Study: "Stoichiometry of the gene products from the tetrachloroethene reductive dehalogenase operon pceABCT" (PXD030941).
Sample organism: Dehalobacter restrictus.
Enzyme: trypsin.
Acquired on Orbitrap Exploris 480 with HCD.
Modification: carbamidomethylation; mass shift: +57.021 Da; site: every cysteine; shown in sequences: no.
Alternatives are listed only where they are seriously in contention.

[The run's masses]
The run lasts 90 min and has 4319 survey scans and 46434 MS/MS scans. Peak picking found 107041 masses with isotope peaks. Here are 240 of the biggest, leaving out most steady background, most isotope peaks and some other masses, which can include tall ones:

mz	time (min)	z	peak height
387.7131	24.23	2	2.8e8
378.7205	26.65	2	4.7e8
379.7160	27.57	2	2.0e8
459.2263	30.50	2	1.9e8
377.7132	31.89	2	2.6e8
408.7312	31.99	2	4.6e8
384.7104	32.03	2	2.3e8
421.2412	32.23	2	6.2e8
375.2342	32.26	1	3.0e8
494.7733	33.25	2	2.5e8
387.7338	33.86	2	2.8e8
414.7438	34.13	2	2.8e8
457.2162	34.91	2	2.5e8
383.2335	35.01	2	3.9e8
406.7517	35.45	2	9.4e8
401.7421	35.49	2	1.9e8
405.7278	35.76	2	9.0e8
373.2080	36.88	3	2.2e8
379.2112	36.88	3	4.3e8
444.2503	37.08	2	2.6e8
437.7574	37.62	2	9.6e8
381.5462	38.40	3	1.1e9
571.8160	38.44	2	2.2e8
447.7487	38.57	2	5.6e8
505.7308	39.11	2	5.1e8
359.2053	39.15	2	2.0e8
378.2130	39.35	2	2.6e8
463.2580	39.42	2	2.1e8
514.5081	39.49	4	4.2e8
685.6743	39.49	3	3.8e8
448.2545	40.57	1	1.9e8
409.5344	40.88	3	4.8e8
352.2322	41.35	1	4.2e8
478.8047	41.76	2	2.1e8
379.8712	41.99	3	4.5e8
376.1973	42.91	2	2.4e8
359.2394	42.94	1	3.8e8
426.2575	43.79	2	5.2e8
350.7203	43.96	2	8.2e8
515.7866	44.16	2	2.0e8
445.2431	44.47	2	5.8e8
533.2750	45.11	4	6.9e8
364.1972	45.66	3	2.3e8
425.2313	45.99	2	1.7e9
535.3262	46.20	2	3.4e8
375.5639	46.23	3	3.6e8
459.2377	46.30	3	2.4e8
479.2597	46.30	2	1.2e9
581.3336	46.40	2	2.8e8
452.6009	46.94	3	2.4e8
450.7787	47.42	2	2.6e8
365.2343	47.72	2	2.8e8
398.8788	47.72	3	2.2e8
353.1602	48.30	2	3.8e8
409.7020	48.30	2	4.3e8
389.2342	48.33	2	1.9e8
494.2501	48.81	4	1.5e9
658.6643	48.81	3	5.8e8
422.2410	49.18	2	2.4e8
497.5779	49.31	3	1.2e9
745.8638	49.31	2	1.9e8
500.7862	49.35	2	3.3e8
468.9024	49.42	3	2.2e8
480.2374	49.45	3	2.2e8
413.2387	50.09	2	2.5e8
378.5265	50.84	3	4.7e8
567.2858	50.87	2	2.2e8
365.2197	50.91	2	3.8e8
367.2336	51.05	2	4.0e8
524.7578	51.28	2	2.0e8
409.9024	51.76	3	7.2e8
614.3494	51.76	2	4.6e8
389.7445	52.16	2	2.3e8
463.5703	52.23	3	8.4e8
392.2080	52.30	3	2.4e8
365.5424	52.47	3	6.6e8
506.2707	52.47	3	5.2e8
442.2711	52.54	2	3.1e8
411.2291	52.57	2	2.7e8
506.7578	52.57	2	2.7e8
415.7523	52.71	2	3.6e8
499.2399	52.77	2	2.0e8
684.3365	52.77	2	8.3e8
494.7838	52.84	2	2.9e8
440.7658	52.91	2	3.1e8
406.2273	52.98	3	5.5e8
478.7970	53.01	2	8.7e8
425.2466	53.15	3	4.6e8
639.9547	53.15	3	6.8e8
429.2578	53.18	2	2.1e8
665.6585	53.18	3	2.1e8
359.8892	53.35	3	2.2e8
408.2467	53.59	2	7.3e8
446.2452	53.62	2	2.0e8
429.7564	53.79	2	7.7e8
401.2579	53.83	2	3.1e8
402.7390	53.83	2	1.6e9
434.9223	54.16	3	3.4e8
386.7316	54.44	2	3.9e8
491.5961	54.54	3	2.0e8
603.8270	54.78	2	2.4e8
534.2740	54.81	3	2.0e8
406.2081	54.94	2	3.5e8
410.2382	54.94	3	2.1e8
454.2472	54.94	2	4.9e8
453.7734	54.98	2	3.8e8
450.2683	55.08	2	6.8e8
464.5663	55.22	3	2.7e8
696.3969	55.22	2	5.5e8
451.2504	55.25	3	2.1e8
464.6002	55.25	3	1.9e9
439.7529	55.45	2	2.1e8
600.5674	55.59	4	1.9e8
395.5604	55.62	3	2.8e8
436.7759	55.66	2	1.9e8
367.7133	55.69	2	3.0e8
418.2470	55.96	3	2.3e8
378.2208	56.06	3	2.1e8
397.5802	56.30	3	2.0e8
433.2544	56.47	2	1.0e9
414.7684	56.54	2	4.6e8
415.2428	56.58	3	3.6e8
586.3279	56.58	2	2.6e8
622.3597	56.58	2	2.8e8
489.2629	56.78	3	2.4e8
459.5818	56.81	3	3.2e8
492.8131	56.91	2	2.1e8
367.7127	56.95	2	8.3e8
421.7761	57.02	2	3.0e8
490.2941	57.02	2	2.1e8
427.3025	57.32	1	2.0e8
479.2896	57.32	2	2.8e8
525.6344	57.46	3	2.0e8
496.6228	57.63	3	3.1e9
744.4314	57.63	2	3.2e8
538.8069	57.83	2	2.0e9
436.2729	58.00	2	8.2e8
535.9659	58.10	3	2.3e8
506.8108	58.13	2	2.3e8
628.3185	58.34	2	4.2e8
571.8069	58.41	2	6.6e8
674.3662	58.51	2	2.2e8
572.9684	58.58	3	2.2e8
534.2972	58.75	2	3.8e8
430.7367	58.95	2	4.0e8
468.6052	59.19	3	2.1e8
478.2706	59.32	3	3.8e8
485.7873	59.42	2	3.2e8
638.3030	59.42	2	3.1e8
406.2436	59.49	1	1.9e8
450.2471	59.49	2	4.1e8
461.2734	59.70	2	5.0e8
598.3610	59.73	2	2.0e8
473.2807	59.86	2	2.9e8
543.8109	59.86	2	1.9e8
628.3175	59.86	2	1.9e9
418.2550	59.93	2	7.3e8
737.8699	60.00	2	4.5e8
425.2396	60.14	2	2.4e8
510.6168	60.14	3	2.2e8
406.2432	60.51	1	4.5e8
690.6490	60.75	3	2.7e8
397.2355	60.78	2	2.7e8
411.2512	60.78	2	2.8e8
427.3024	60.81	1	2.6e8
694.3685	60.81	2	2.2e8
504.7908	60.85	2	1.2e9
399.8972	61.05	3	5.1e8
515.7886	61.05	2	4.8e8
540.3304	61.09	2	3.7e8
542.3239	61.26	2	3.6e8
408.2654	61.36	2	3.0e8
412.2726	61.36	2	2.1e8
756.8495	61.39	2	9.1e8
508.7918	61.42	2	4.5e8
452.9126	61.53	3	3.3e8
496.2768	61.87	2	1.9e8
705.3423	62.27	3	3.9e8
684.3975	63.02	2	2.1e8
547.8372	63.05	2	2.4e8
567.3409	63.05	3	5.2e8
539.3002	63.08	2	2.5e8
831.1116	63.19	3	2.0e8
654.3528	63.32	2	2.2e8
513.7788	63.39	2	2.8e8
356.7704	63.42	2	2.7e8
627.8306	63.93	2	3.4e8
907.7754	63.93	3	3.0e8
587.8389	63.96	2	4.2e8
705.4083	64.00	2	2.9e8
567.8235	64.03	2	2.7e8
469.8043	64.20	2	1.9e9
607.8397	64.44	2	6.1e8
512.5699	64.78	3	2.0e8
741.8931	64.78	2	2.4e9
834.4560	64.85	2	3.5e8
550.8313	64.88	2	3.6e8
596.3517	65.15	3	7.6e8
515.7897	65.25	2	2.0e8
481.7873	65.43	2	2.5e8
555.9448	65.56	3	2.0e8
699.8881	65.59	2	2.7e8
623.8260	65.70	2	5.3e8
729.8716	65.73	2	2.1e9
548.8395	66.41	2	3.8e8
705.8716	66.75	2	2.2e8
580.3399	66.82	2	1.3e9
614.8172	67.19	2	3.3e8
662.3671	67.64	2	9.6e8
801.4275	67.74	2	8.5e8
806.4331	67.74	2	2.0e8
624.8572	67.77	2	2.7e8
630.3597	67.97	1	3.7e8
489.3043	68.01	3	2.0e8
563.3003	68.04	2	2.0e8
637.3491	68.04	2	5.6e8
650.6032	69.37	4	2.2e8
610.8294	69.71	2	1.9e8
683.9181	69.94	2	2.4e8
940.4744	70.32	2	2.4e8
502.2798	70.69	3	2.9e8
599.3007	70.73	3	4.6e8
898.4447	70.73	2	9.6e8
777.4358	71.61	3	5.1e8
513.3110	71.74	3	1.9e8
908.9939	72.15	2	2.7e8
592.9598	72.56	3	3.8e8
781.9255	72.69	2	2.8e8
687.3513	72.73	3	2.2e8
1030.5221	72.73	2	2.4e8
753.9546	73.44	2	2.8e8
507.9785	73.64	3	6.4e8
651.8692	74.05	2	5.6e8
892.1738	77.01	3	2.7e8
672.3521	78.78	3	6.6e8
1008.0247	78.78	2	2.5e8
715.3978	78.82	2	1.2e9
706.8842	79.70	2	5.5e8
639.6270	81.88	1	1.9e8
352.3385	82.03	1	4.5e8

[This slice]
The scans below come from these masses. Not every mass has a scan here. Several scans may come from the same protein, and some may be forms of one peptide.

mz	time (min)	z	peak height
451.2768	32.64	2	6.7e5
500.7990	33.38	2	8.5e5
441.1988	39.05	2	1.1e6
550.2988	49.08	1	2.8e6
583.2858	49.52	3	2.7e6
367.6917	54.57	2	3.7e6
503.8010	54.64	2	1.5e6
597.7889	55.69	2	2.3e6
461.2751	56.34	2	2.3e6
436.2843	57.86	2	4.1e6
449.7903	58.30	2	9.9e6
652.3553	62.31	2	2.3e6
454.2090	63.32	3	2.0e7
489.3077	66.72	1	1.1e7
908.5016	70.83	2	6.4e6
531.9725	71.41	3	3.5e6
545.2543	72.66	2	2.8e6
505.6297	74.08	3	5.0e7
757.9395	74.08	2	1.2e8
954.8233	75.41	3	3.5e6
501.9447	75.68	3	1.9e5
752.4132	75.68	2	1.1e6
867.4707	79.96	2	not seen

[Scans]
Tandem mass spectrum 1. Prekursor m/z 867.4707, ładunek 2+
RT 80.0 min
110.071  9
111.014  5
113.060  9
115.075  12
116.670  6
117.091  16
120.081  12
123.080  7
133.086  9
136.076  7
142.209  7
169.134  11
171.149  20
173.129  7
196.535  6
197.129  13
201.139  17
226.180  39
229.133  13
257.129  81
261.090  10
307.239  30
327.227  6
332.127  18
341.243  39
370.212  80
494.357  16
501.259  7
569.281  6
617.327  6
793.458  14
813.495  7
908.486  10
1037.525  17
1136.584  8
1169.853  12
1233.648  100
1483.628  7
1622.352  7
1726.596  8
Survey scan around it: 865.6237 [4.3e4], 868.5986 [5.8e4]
Matched peaks: no ion series assigned
Match: none found

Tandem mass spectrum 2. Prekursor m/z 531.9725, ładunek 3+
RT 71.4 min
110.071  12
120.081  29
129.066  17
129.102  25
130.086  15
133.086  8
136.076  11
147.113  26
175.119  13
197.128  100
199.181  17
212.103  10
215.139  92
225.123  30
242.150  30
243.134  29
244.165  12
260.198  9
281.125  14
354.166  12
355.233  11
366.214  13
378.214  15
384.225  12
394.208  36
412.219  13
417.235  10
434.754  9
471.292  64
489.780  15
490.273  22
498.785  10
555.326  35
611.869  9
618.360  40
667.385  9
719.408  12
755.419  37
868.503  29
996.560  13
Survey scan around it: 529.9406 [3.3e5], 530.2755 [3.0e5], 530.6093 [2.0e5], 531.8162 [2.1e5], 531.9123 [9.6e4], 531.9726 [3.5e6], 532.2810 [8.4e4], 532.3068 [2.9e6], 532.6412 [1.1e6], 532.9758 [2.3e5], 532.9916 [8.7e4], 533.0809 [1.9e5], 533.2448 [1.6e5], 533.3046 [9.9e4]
Matched peaks:
147.113 y1 +K
260.198 y2 +L
471.292 y4 +PN
618.360 y5 +F
755.419 y6 +H
378.214 y6++
868.503 y7 +I
434.754 y7++
996.560 y8 +Q
498.785 y8++
555.326 y9++ +L
611.869 y10++ +I
243.134 b2 +EL
129.102 y1-H2O
130.086 y1-NH3
490.273 y8-NH3++
667.385 y11-H2O++
225.123 b2-H2O
354.166 b3-H2O
215.139 a2
212.103 internal PN
242.150 internal LQ
355.233 internal ILQ
110.071 immonium H
120.081 immonium F
Match: ELEILQIHFPNLK [very high, 99%]

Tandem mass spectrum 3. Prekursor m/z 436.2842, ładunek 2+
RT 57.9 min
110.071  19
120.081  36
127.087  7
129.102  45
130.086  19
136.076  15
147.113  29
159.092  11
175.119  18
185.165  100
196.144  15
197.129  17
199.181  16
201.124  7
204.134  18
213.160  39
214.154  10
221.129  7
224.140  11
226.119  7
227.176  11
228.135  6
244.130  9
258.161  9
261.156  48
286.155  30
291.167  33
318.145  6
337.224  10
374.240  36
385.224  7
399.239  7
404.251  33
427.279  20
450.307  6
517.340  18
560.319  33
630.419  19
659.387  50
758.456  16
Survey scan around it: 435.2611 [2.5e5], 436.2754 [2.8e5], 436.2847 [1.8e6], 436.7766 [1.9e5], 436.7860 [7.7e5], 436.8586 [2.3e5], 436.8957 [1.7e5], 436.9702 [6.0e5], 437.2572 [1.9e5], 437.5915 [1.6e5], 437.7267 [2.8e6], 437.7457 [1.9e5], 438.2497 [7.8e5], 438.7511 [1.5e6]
Matched peaks:
147.113 y1 +K
204.134 y2 +G
291.167 y3 +S
404.251 y4 +L
517.340 y5 +I
630.419 y6 +L
129.102 y1-H2O
130.086 y1-NH3
224.140 b2-H2O
337.224 b3-H2O
450.307 b4-H2O
214.154 a2
427.279 p-H2O++
Match: QLLILSGK [very high, 99%]

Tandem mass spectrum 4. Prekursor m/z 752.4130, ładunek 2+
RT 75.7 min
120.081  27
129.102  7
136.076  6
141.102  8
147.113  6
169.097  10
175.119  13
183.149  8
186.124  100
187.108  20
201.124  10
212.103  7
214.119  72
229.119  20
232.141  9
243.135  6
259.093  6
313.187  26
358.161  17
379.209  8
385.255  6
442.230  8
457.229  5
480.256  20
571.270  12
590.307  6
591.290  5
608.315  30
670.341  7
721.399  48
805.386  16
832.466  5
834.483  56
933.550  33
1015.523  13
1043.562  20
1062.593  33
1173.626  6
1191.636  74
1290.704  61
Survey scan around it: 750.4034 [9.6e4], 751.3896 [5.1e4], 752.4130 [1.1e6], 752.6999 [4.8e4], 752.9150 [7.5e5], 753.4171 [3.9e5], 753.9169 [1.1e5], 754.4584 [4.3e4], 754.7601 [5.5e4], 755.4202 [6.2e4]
Matched peaks:
175.119 y1 +R
232.141 y2 +G
379.209 y3 +F
480.256 y4 +T
608.315 y5 +Q
721.399 y6 +L
834.483 y7 +L
933.550 y8 +V
1062.593 y9 +E
1191.636 y10 +E
1290.704 y11 +V
214.119 b2 +NV
313.187 b3 +V
442.230 b4 +E
571.270 b5 +E
670.341 b6 +V
590.307 y5-H2O
591.290 y5-NH3
1173.626 y10-H2O
186.124 a2
201.124 internal VE-CO
229.119 internal VE
259.093 internal EE
358.161 internal VEE
457.229 internal VVEE
120.081 immonium F
Match: NVVEEVLLQTFGR [very high, 99%]

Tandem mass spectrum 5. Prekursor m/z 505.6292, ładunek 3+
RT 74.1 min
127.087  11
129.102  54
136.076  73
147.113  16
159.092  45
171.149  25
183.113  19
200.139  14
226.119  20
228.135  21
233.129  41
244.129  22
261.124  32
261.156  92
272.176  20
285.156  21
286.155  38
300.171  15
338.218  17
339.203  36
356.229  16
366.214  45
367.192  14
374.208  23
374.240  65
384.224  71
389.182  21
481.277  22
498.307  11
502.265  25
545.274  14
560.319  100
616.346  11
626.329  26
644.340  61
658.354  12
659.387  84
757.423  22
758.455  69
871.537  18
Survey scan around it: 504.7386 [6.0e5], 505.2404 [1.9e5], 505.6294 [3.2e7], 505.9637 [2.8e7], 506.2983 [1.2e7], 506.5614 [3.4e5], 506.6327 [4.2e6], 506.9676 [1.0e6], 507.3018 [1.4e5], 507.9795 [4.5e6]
Matched peaks:
147.113 y1 +K
261.156 y2 +N
374.240 y3 +L
560.319 y4 +W
659.387 y5 +V
758.455 y6 +V
871.537 y7 +I
228.135 b2 +QV
285.156 b3 +G
384.224 b4 +V
481.277 b5 +P
644.340 b6 +Y
757.423 b7 +I
129.102 y1-H2O
244.129 y2-NH3
356.229 y3-H2O
366.214 b4-H2O
626.329 b6-H2O
200.139 a2
616.346 a6
233.129 internal PY-CO
261.124 internal PY
272.176 internal WL-CO
286.155 internal VW
300.171 internal WL
374.208 internal PYI
498.307 internal IVVW
136.076 immonium Y
159.092 immonium W
Match: QVGVPYIVVWLNK [very high, 99%]

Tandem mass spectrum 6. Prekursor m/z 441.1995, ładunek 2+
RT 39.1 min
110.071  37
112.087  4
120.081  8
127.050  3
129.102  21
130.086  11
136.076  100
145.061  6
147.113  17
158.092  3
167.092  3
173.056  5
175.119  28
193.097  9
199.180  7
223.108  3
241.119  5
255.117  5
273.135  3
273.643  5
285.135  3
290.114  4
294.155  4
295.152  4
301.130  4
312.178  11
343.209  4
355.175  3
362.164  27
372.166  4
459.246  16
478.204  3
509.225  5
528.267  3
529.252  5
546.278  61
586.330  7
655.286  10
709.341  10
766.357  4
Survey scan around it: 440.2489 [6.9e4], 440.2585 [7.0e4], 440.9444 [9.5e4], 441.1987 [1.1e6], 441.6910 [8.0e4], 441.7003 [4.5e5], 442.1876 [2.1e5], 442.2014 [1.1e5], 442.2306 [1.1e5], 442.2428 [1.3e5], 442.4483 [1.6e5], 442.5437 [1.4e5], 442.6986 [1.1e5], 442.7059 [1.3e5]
Matched peaks:
175.119 y1 +R
312.178 y2 +H
459.246 y3 +F
546.278 y4 +S
273.643 y4++
709.341 y5 +Y
355.175 y5++
766.357 y6 +G
173.056 b2 +DG
158.092 y1-NH3
295.152 y2-NH3
528.267 y4-H2O
529.252 y4-NH3
145.061 a2
285.135 internal FH
372.166 internal SFH
110.071 immonium H
112.087 immonium R-NH3
120.081 immonium F
136.076 immonium Y
Match: DGYSFHR [very high, 99%]

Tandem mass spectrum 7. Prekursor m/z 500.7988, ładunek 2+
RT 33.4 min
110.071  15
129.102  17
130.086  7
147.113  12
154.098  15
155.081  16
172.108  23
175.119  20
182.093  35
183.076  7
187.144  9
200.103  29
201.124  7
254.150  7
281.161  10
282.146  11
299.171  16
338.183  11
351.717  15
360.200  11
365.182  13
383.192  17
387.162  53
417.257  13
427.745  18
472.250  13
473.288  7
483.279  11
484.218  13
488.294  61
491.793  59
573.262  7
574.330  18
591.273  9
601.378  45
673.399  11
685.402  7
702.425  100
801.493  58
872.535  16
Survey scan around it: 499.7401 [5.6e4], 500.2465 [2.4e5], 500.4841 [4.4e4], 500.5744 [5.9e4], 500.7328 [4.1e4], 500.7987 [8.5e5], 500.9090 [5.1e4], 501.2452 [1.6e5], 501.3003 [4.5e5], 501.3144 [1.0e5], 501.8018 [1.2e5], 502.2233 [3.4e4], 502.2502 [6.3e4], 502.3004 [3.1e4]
Matched peaks:
147.113 y1 +K
417.257 y3 +NR
488.294 y4 +A
601.378 y5 +L
702.425 y6 +T
351.717 y6++
801.493 y7 +V
872.535 y8 +A
200.103 b2 +QA
299.171 b3 +V
427.745 b8++
129.102 y1-H2O
130.086 y1-NH3
685.402 y6-NH3
182.093 b2-H2O
183.076 b2-NH3
281.161 b3-H2O
282.146 b3-NH3
383.192 b4-NH3
172.108 a2
491.793 p-H2O++
201.124 internal VT
Match: QAVTLANRK [very high, 99%]

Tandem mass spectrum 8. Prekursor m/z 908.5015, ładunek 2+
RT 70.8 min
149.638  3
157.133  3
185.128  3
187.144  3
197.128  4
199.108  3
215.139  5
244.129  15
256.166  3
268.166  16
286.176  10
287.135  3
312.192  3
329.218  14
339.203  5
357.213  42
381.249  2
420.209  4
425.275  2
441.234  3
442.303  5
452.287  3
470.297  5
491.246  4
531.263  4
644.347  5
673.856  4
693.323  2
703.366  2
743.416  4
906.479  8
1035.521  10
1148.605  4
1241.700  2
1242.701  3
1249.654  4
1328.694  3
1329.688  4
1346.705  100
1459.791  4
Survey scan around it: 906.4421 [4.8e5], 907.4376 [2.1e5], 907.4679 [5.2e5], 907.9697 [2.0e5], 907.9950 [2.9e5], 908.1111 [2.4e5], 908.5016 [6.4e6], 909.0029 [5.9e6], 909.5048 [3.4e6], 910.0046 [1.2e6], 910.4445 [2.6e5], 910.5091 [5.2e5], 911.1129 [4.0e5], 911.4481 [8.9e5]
Matched peaks:
1241.700 y11
185.128 b2 +AI
286.176 b3 +T
244.129 y2-H2O
357.213 y3-H2O
268.166 b3-H2O
157.133 a2
1242.701 y11 13C
Match: AITGETPSVLLIDEIDK with an M+2 precursor [very low, 25%] / TPLLRSM(ox)EALSKQAVR [very low, 10%] / something else [moderate, 65%]
The evidence is split between these peptides.

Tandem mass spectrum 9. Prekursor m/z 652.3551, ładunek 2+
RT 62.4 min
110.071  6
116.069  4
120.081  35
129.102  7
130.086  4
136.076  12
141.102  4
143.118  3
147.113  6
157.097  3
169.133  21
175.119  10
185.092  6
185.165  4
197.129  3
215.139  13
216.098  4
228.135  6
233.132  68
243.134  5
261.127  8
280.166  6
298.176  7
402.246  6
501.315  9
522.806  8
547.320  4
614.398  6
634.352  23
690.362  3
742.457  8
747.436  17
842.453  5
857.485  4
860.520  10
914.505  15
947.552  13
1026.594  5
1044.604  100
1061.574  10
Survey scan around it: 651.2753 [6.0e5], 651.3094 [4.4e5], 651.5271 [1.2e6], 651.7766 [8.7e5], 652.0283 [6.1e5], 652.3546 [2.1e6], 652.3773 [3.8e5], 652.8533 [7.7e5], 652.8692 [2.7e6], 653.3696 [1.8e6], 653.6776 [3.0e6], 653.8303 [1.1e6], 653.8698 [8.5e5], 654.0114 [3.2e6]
Matched peaks:
175.119 y1 +R
402.246 y3 +QV
501.315 y4 +V
614.398 y5 +L
742.457 y6 +Q
857.485 y7 +D
914.505 y8 +G
1061.574 y9 +F
243.134 b2 +EL
215.139 a2
120.081 immonium F
Match: ELFGDQLVQVR [very high, 99%]
Likely interfering peptide: M(ox)IPSLISASTLR [z=2] - b2 261.127, y5 547.320, y6 634.352, y7 747.436, y8 860.520, y9 947.552, y10 1044.604

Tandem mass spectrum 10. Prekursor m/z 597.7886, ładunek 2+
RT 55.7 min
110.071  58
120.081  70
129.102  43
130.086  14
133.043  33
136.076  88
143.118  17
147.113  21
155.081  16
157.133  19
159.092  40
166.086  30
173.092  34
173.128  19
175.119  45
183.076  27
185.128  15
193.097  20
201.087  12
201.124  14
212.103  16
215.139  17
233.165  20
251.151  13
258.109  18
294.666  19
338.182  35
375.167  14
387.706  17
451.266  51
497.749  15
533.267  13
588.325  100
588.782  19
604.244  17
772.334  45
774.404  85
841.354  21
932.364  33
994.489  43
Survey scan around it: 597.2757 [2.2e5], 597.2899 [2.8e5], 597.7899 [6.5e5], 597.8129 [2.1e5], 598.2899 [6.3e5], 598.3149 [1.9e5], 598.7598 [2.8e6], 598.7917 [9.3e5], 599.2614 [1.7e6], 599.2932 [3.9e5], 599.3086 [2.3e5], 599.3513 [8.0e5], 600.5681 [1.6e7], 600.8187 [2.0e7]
Matched peaks:
175.119 y1 +R
338.182 y2 +Y
451.266 y3 +L
588.325 y4 +H
294.666 y4++
774.404 y5 +W
387.706 y5++
994.489 y7 +GY
497.749 y7++
533.267 y8++ +A
201.087 b2 +EA
258.109 b3 +G
183.076 b2-H2O
173.092 a2
588.782 p-H2O++
251.151 internal HL
110.071 immonium H
136.076 immonium Y
159.092 immonium W
Match: EAGYWHLYR [very high, 99%]

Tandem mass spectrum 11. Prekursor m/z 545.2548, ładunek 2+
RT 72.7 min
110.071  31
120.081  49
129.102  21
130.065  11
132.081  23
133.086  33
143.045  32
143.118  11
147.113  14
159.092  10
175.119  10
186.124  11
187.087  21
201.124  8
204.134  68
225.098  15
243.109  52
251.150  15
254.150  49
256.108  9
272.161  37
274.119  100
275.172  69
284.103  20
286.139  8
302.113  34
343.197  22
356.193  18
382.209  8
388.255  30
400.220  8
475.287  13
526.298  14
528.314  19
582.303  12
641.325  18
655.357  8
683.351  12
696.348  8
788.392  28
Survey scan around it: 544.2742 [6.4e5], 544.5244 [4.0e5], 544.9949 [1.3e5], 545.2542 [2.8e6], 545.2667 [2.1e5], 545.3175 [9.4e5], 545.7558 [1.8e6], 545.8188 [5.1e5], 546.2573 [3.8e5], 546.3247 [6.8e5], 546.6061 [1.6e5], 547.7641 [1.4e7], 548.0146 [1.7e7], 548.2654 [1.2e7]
Matched peaks:
243.109 y2 +HS
356.193 y3 +L
526.298 y5 +GI
641.325 y6 +D
788.392 y7 +F
302.113 b2 +DW
225.098 y2-H2O
284.103 b2-H2O
274.119 a2
286.139 internal DGI
110.071 immonium H
120.081 immonium F
159.092 immonium W
Match: DWFDGILHS [high, 85%] / something else [very low, 15%]

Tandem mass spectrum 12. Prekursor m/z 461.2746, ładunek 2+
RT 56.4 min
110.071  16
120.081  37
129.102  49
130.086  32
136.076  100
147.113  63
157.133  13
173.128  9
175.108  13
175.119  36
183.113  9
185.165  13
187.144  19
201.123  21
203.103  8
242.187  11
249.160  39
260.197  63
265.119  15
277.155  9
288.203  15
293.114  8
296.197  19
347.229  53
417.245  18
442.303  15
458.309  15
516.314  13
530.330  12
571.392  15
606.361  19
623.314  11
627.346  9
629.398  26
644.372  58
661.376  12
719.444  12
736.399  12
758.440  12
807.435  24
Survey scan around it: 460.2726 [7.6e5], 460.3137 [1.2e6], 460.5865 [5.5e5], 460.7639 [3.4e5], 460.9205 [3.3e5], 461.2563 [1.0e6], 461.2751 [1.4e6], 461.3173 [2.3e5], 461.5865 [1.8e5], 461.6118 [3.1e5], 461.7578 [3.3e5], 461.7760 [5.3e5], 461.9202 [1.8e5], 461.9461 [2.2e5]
Matched peaks:
147.113 y1 +K
260.197 y2 +I
606.361 y6
719.444 y7 +I
203.103 b2 +TT
129.102 y1-H2O
130.086 y1-NH3
242.187 y2-H2O
175.108 a2
120.081 immonium F
Match: TTIAGAFIK [moderate, 80%] / something else [very low, 20%]
Likely interfering peptide: LYNILER [z=2] - y1 175.119, b2 277.155, y3 417.245, y4 530.330, y5 644.372, y6 807.435

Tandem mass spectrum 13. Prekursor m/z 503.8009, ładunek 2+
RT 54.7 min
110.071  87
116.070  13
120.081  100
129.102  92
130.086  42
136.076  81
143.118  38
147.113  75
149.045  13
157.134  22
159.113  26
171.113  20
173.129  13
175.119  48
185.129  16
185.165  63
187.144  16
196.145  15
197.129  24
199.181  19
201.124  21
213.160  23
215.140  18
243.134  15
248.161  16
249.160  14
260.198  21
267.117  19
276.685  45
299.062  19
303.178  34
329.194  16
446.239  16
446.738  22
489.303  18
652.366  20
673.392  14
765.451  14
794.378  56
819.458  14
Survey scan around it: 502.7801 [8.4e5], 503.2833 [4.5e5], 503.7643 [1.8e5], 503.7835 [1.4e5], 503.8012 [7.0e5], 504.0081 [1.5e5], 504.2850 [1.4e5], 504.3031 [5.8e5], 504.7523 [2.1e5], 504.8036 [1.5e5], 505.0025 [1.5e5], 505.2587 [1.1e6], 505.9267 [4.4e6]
Matched peaks:
147.113 y1 +K
248.161 y2 +T
489.303 y4 +IQ
652.366 y5 +Y
765.451 y6 +L
129.102 y1-H2O
130.086 y1-NH3
136.076 immonium Y
Match: QLLYIQTK [very high, 99%]

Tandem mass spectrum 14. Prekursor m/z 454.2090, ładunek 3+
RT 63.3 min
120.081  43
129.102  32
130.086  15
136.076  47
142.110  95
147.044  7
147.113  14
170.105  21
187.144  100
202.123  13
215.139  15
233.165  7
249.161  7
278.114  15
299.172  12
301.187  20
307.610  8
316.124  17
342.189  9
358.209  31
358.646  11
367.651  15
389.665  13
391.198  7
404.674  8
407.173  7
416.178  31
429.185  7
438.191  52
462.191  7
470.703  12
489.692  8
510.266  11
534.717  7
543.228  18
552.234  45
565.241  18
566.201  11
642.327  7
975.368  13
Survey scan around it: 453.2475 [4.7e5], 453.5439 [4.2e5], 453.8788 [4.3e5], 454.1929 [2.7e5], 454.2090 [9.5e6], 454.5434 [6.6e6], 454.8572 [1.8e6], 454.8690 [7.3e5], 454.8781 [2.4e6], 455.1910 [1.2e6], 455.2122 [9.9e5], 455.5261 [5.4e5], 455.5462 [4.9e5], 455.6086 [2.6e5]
Matched peaks: no ion series assigned
Match: no peptide assigned

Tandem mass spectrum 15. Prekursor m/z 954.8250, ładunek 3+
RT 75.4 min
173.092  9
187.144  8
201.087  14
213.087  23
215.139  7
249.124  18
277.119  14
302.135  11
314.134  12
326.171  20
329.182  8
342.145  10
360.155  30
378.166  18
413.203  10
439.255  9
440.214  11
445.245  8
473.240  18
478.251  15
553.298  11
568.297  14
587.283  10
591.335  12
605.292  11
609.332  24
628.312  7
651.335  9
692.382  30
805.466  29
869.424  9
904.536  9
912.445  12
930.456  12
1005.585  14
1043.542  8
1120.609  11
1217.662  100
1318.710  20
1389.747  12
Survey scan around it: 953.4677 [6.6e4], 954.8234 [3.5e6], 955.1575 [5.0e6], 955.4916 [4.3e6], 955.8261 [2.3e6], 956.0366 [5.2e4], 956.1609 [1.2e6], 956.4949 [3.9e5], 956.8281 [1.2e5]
Matched peaks:
478.251 y4
591.335 y5 +L
692.382 y6 +T
805.466 y7 +I
904.536 y8 +V
1005.585 y9 +T
1120.609 y10 +D
1217.662 y11 +P
609.332 y11++
1318.710 y12 +T
1389.747 y13 +A
277.119 b2 +EF
378.166 b3 +T
605.292 b5 +IN
930.456 b8 +PDL
1043.542 b9 +I
360.155 b3-H2O
473.240 b4-H2O
587.283 b5-H2O
912.445 b8-H2O
249.124 a2
173.092 internal TA
187.144 internal TI-CO
201.087 internal AE
213.087 internal PD
215.139 internal TI
302.135 internal ETA
314.134 internal TPD
326.171 internal PDL
329.182 internal TIN
413.203 internal PDTV
439.255 internal PDLI
440.214 internal INPD
568.297 internal PDLIE
Match: EFTINPDLIETAEATPDTVITLTTEK [very high, 99%]

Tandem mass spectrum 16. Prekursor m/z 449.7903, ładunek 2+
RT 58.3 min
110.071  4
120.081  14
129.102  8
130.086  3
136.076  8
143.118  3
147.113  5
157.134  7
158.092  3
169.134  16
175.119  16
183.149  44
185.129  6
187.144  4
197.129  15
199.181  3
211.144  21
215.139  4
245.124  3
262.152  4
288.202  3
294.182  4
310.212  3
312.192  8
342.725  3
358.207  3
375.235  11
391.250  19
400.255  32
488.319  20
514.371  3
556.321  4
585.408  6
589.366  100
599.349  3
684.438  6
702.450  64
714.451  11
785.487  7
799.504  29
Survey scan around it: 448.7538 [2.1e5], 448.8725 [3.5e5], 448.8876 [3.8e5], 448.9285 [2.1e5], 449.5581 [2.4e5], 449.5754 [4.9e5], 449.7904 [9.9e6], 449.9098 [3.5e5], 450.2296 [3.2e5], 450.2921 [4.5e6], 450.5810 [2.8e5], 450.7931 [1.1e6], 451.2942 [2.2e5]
Matched peaks:
175.119 y1 +R
262.152 y2 +S
375.235 y3 +L
488.319 y4 +I
589.366 y5 +T
702.450 y6 +L
799.504 y7 +P
400.255 y7++
197.129 b2 +VP
310.212 b3 +L
158.092 y1-NH3
245.124 y2-NH3
358.207 y3-NH3
684.438 y6-H2O
342.725 y6-H2O++
391.250 y7-H2O++
169.134 a2
183.149 internal PL-CO
187.144 internal LT-CO
211.144 internal PL
215.139 internal LT
294.182 internal PLT-H2O
312.192 internal PLT
Match: VPLTILSR [very high, 99%]

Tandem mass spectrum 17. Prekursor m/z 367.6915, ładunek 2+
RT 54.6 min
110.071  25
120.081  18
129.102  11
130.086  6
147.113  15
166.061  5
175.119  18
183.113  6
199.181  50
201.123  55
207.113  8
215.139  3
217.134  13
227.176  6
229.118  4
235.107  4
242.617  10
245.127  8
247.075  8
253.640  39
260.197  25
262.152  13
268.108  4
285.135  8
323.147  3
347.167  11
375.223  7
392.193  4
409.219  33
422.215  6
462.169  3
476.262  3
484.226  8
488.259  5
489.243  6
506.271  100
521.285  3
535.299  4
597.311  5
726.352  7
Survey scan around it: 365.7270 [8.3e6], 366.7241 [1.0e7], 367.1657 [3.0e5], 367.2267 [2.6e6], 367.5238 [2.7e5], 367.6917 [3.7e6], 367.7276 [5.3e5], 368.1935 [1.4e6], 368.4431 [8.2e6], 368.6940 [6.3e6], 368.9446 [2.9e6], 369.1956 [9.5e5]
Matched peaks: no ion series assigned
Match: none found

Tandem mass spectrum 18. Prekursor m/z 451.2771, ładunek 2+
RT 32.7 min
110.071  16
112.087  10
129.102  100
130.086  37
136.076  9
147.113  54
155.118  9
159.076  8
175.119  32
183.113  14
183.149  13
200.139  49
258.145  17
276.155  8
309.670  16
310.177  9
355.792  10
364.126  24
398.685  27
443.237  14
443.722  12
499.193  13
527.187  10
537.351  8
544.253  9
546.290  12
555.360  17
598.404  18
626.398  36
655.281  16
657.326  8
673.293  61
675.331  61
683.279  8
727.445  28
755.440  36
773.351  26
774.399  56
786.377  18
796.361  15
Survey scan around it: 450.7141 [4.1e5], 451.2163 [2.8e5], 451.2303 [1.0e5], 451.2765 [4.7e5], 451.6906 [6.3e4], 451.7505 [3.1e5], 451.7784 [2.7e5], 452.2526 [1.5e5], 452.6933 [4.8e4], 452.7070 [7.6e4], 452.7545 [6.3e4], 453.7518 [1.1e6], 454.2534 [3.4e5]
Matched peaks:
147.113 y1 +K
276.155 y2 +E
555.360 b5
626.398 b6 +A
755.440 b7 +E
129.102 y1-H2O
130.086 y1-NH3
258.145 y2-H2O
537.351 b5-H2O
598.404 a6
727.445 a7
112.087 immonium R-NH3
Match: RIIATAEK [high, 90%]

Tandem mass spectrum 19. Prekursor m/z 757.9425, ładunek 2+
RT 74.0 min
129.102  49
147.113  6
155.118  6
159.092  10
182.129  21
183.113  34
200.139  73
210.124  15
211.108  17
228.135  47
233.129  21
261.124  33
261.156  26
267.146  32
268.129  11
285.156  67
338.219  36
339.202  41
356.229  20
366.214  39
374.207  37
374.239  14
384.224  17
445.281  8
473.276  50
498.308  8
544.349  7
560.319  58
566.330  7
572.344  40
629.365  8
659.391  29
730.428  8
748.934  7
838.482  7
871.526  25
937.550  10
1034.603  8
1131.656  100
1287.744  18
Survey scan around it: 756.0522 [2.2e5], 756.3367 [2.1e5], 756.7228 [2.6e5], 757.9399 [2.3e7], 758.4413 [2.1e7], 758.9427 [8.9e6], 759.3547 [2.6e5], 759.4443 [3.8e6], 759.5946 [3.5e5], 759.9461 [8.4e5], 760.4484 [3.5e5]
The same neutral mass as scan 5, at another charge and at about the same time. Shared peaks include that scan's b2, b3, b4, y1, y2, y3, y4 and y5.
Matched peaks:
147.113 y1 +K
261.156 y2 +N
374.239 y3 +L
560.319 y4 +W
659.391 y5 +V
1034.603 y8 +YIV
1131.656 y9 +P
566.330 y9++
1287.744 y11 +GV
228.135 b2 +QV
285.156 b3 +G
384.224 b4 +V
129.102 y1-H2O
356.229 y3-H2O
210.124 b2-H2O
211.108 b2-NH3
267.146 b3-H2O
268.129 b3-NH3
366.214 b4-H2O
838.482 b8-H2O
937.550 b9-H2O
200.139 a2
748.934 p-H2O++
233.129 internal PY-CO
261.124 internal PY
374.207 internal PYI
473.276 internal VPYI
498.308 internal IVVW
572.344 internal PYIVV
159.092 immonium W
Match: QVGVPYIVVWLNK [very high, 99%]

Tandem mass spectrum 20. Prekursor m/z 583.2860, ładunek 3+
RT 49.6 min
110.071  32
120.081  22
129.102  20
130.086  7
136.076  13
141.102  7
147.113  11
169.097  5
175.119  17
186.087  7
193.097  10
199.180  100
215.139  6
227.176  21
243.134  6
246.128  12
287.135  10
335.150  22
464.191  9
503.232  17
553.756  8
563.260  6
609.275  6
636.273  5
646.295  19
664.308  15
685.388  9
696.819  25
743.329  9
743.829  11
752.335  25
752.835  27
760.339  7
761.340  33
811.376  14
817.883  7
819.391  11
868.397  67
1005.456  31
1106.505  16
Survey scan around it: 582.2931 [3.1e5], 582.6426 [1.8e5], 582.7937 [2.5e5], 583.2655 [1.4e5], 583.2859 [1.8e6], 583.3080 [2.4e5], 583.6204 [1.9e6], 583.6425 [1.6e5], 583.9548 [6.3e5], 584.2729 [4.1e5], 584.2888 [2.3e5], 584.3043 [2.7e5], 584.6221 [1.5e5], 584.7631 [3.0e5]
Matched peaks:
175.119 y1 +R
335.150 y2 +C
464.191 y3 +E
563.260 y4 +V
664.308 y5 +T
811.376 y6 +F
868.397 y7 +G
1005.456 y8 +H
503.232 y8++
1106.505 y9 +T
553.756 y9++
646.295 y11++ +GQ
696.819 y12++ +T
761.340 y13++ +E
817.883 y14++ +I
227.176 b2 +LI
609.275 y10-NH3++
752.335 y13-H2O++
199.180 a2
186.087 internal GQ
215.139 internal IE-CO
243.134 internal IE
287.135 internal TGQ
110.071 immonium H
120.081 immonium F
752.835 y13-H2O++ 13C
Match: LIETGQTHGFTVECR [very high, 99%]

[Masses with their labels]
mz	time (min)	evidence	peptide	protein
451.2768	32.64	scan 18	RIIATAEK	ATPase (A0A857DDZ0)
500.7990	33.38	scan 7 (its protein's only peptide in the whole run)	QAVTLANRK	Formylmethanofuran dehydrogenase (A0A857DHH6) (rests on one peptide)
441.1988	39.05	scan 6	DGYSFHR	dnaX
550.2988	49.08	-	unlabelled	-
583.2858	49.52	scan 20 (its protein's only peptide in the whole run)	LIETGQTHGFTVECR	aroQ (rests on one peptide)
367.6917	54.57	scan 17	unlabelled	-
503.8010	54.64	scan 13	QLLYIQTK	AAA domain-containing protein (A0A857DIQ9)
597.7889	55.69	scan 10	EAGYWHLYR	-
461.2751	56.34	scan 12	TTIAGAFIK (uncertain)	ATPase (A0A857DDZ0), if the peptide is right
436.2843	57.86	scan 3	QLLILSGK	ATPase (A0A857DDZ0)
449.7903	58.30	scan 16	VPLTILSR	dnaX
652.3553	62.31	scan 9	ELFGDQLVQVR	dnaX
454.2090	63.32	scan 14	unlabelled	-
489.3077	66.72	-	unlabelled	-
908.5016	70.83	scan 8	AITGETPSVLLIDEIDK with an M+2 precursor (only a guess)	AAA domain-containing protein (A0A857DIQ9), if the peptide is right
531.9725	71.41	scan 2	ELEILQIHFPNLK	AAA domain-containing protein (A0A857DIQ9)
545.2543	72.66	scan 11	DWFDGILHS	AAA domain-containing protein (A0A857DIQ9)
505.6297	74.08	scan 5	QVGVPYIVVWLNK	-
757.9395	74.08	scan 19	QVGVPYIVVWLNK	-
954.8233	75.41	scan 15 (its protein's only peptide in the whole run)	EFTINPDLIETAEATPDTVITLTTEK	Flagellar protein FlbD (A0A857DKX9) (rests on one peptide)
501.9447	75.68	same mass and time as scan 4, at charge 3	NVVEEVLLQTFGR	dnaX
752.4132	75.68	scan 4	NVVEEVLLQTFGR	dnaX
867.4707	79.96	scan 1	unlabelled	-

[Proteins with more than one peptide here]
- Scans 2, 11 and 13: 3 peptides of AAA domain-containing protein (GQ588_09370, A0A857DIQ9). These scans cover residues 83-90, 199-211 and 284-292 of its 292 residues. Scan 8 may belong here too.
- Scans 3 and 18: 2 peptides of ATPase (GQ588_01680, A0A857DDZ0). These scans cover residues 3-10 and 203-210 of its 287 residues. Scan 12 may belong here too.
- Scans 4, 6, 9 and 16: 4 peptides of DNA-directed DNA polymerase (dnaX, A0A857DGB3). These scans cover residues 162-169, 470-476, 486-498 and 545-555 of its 558 residues.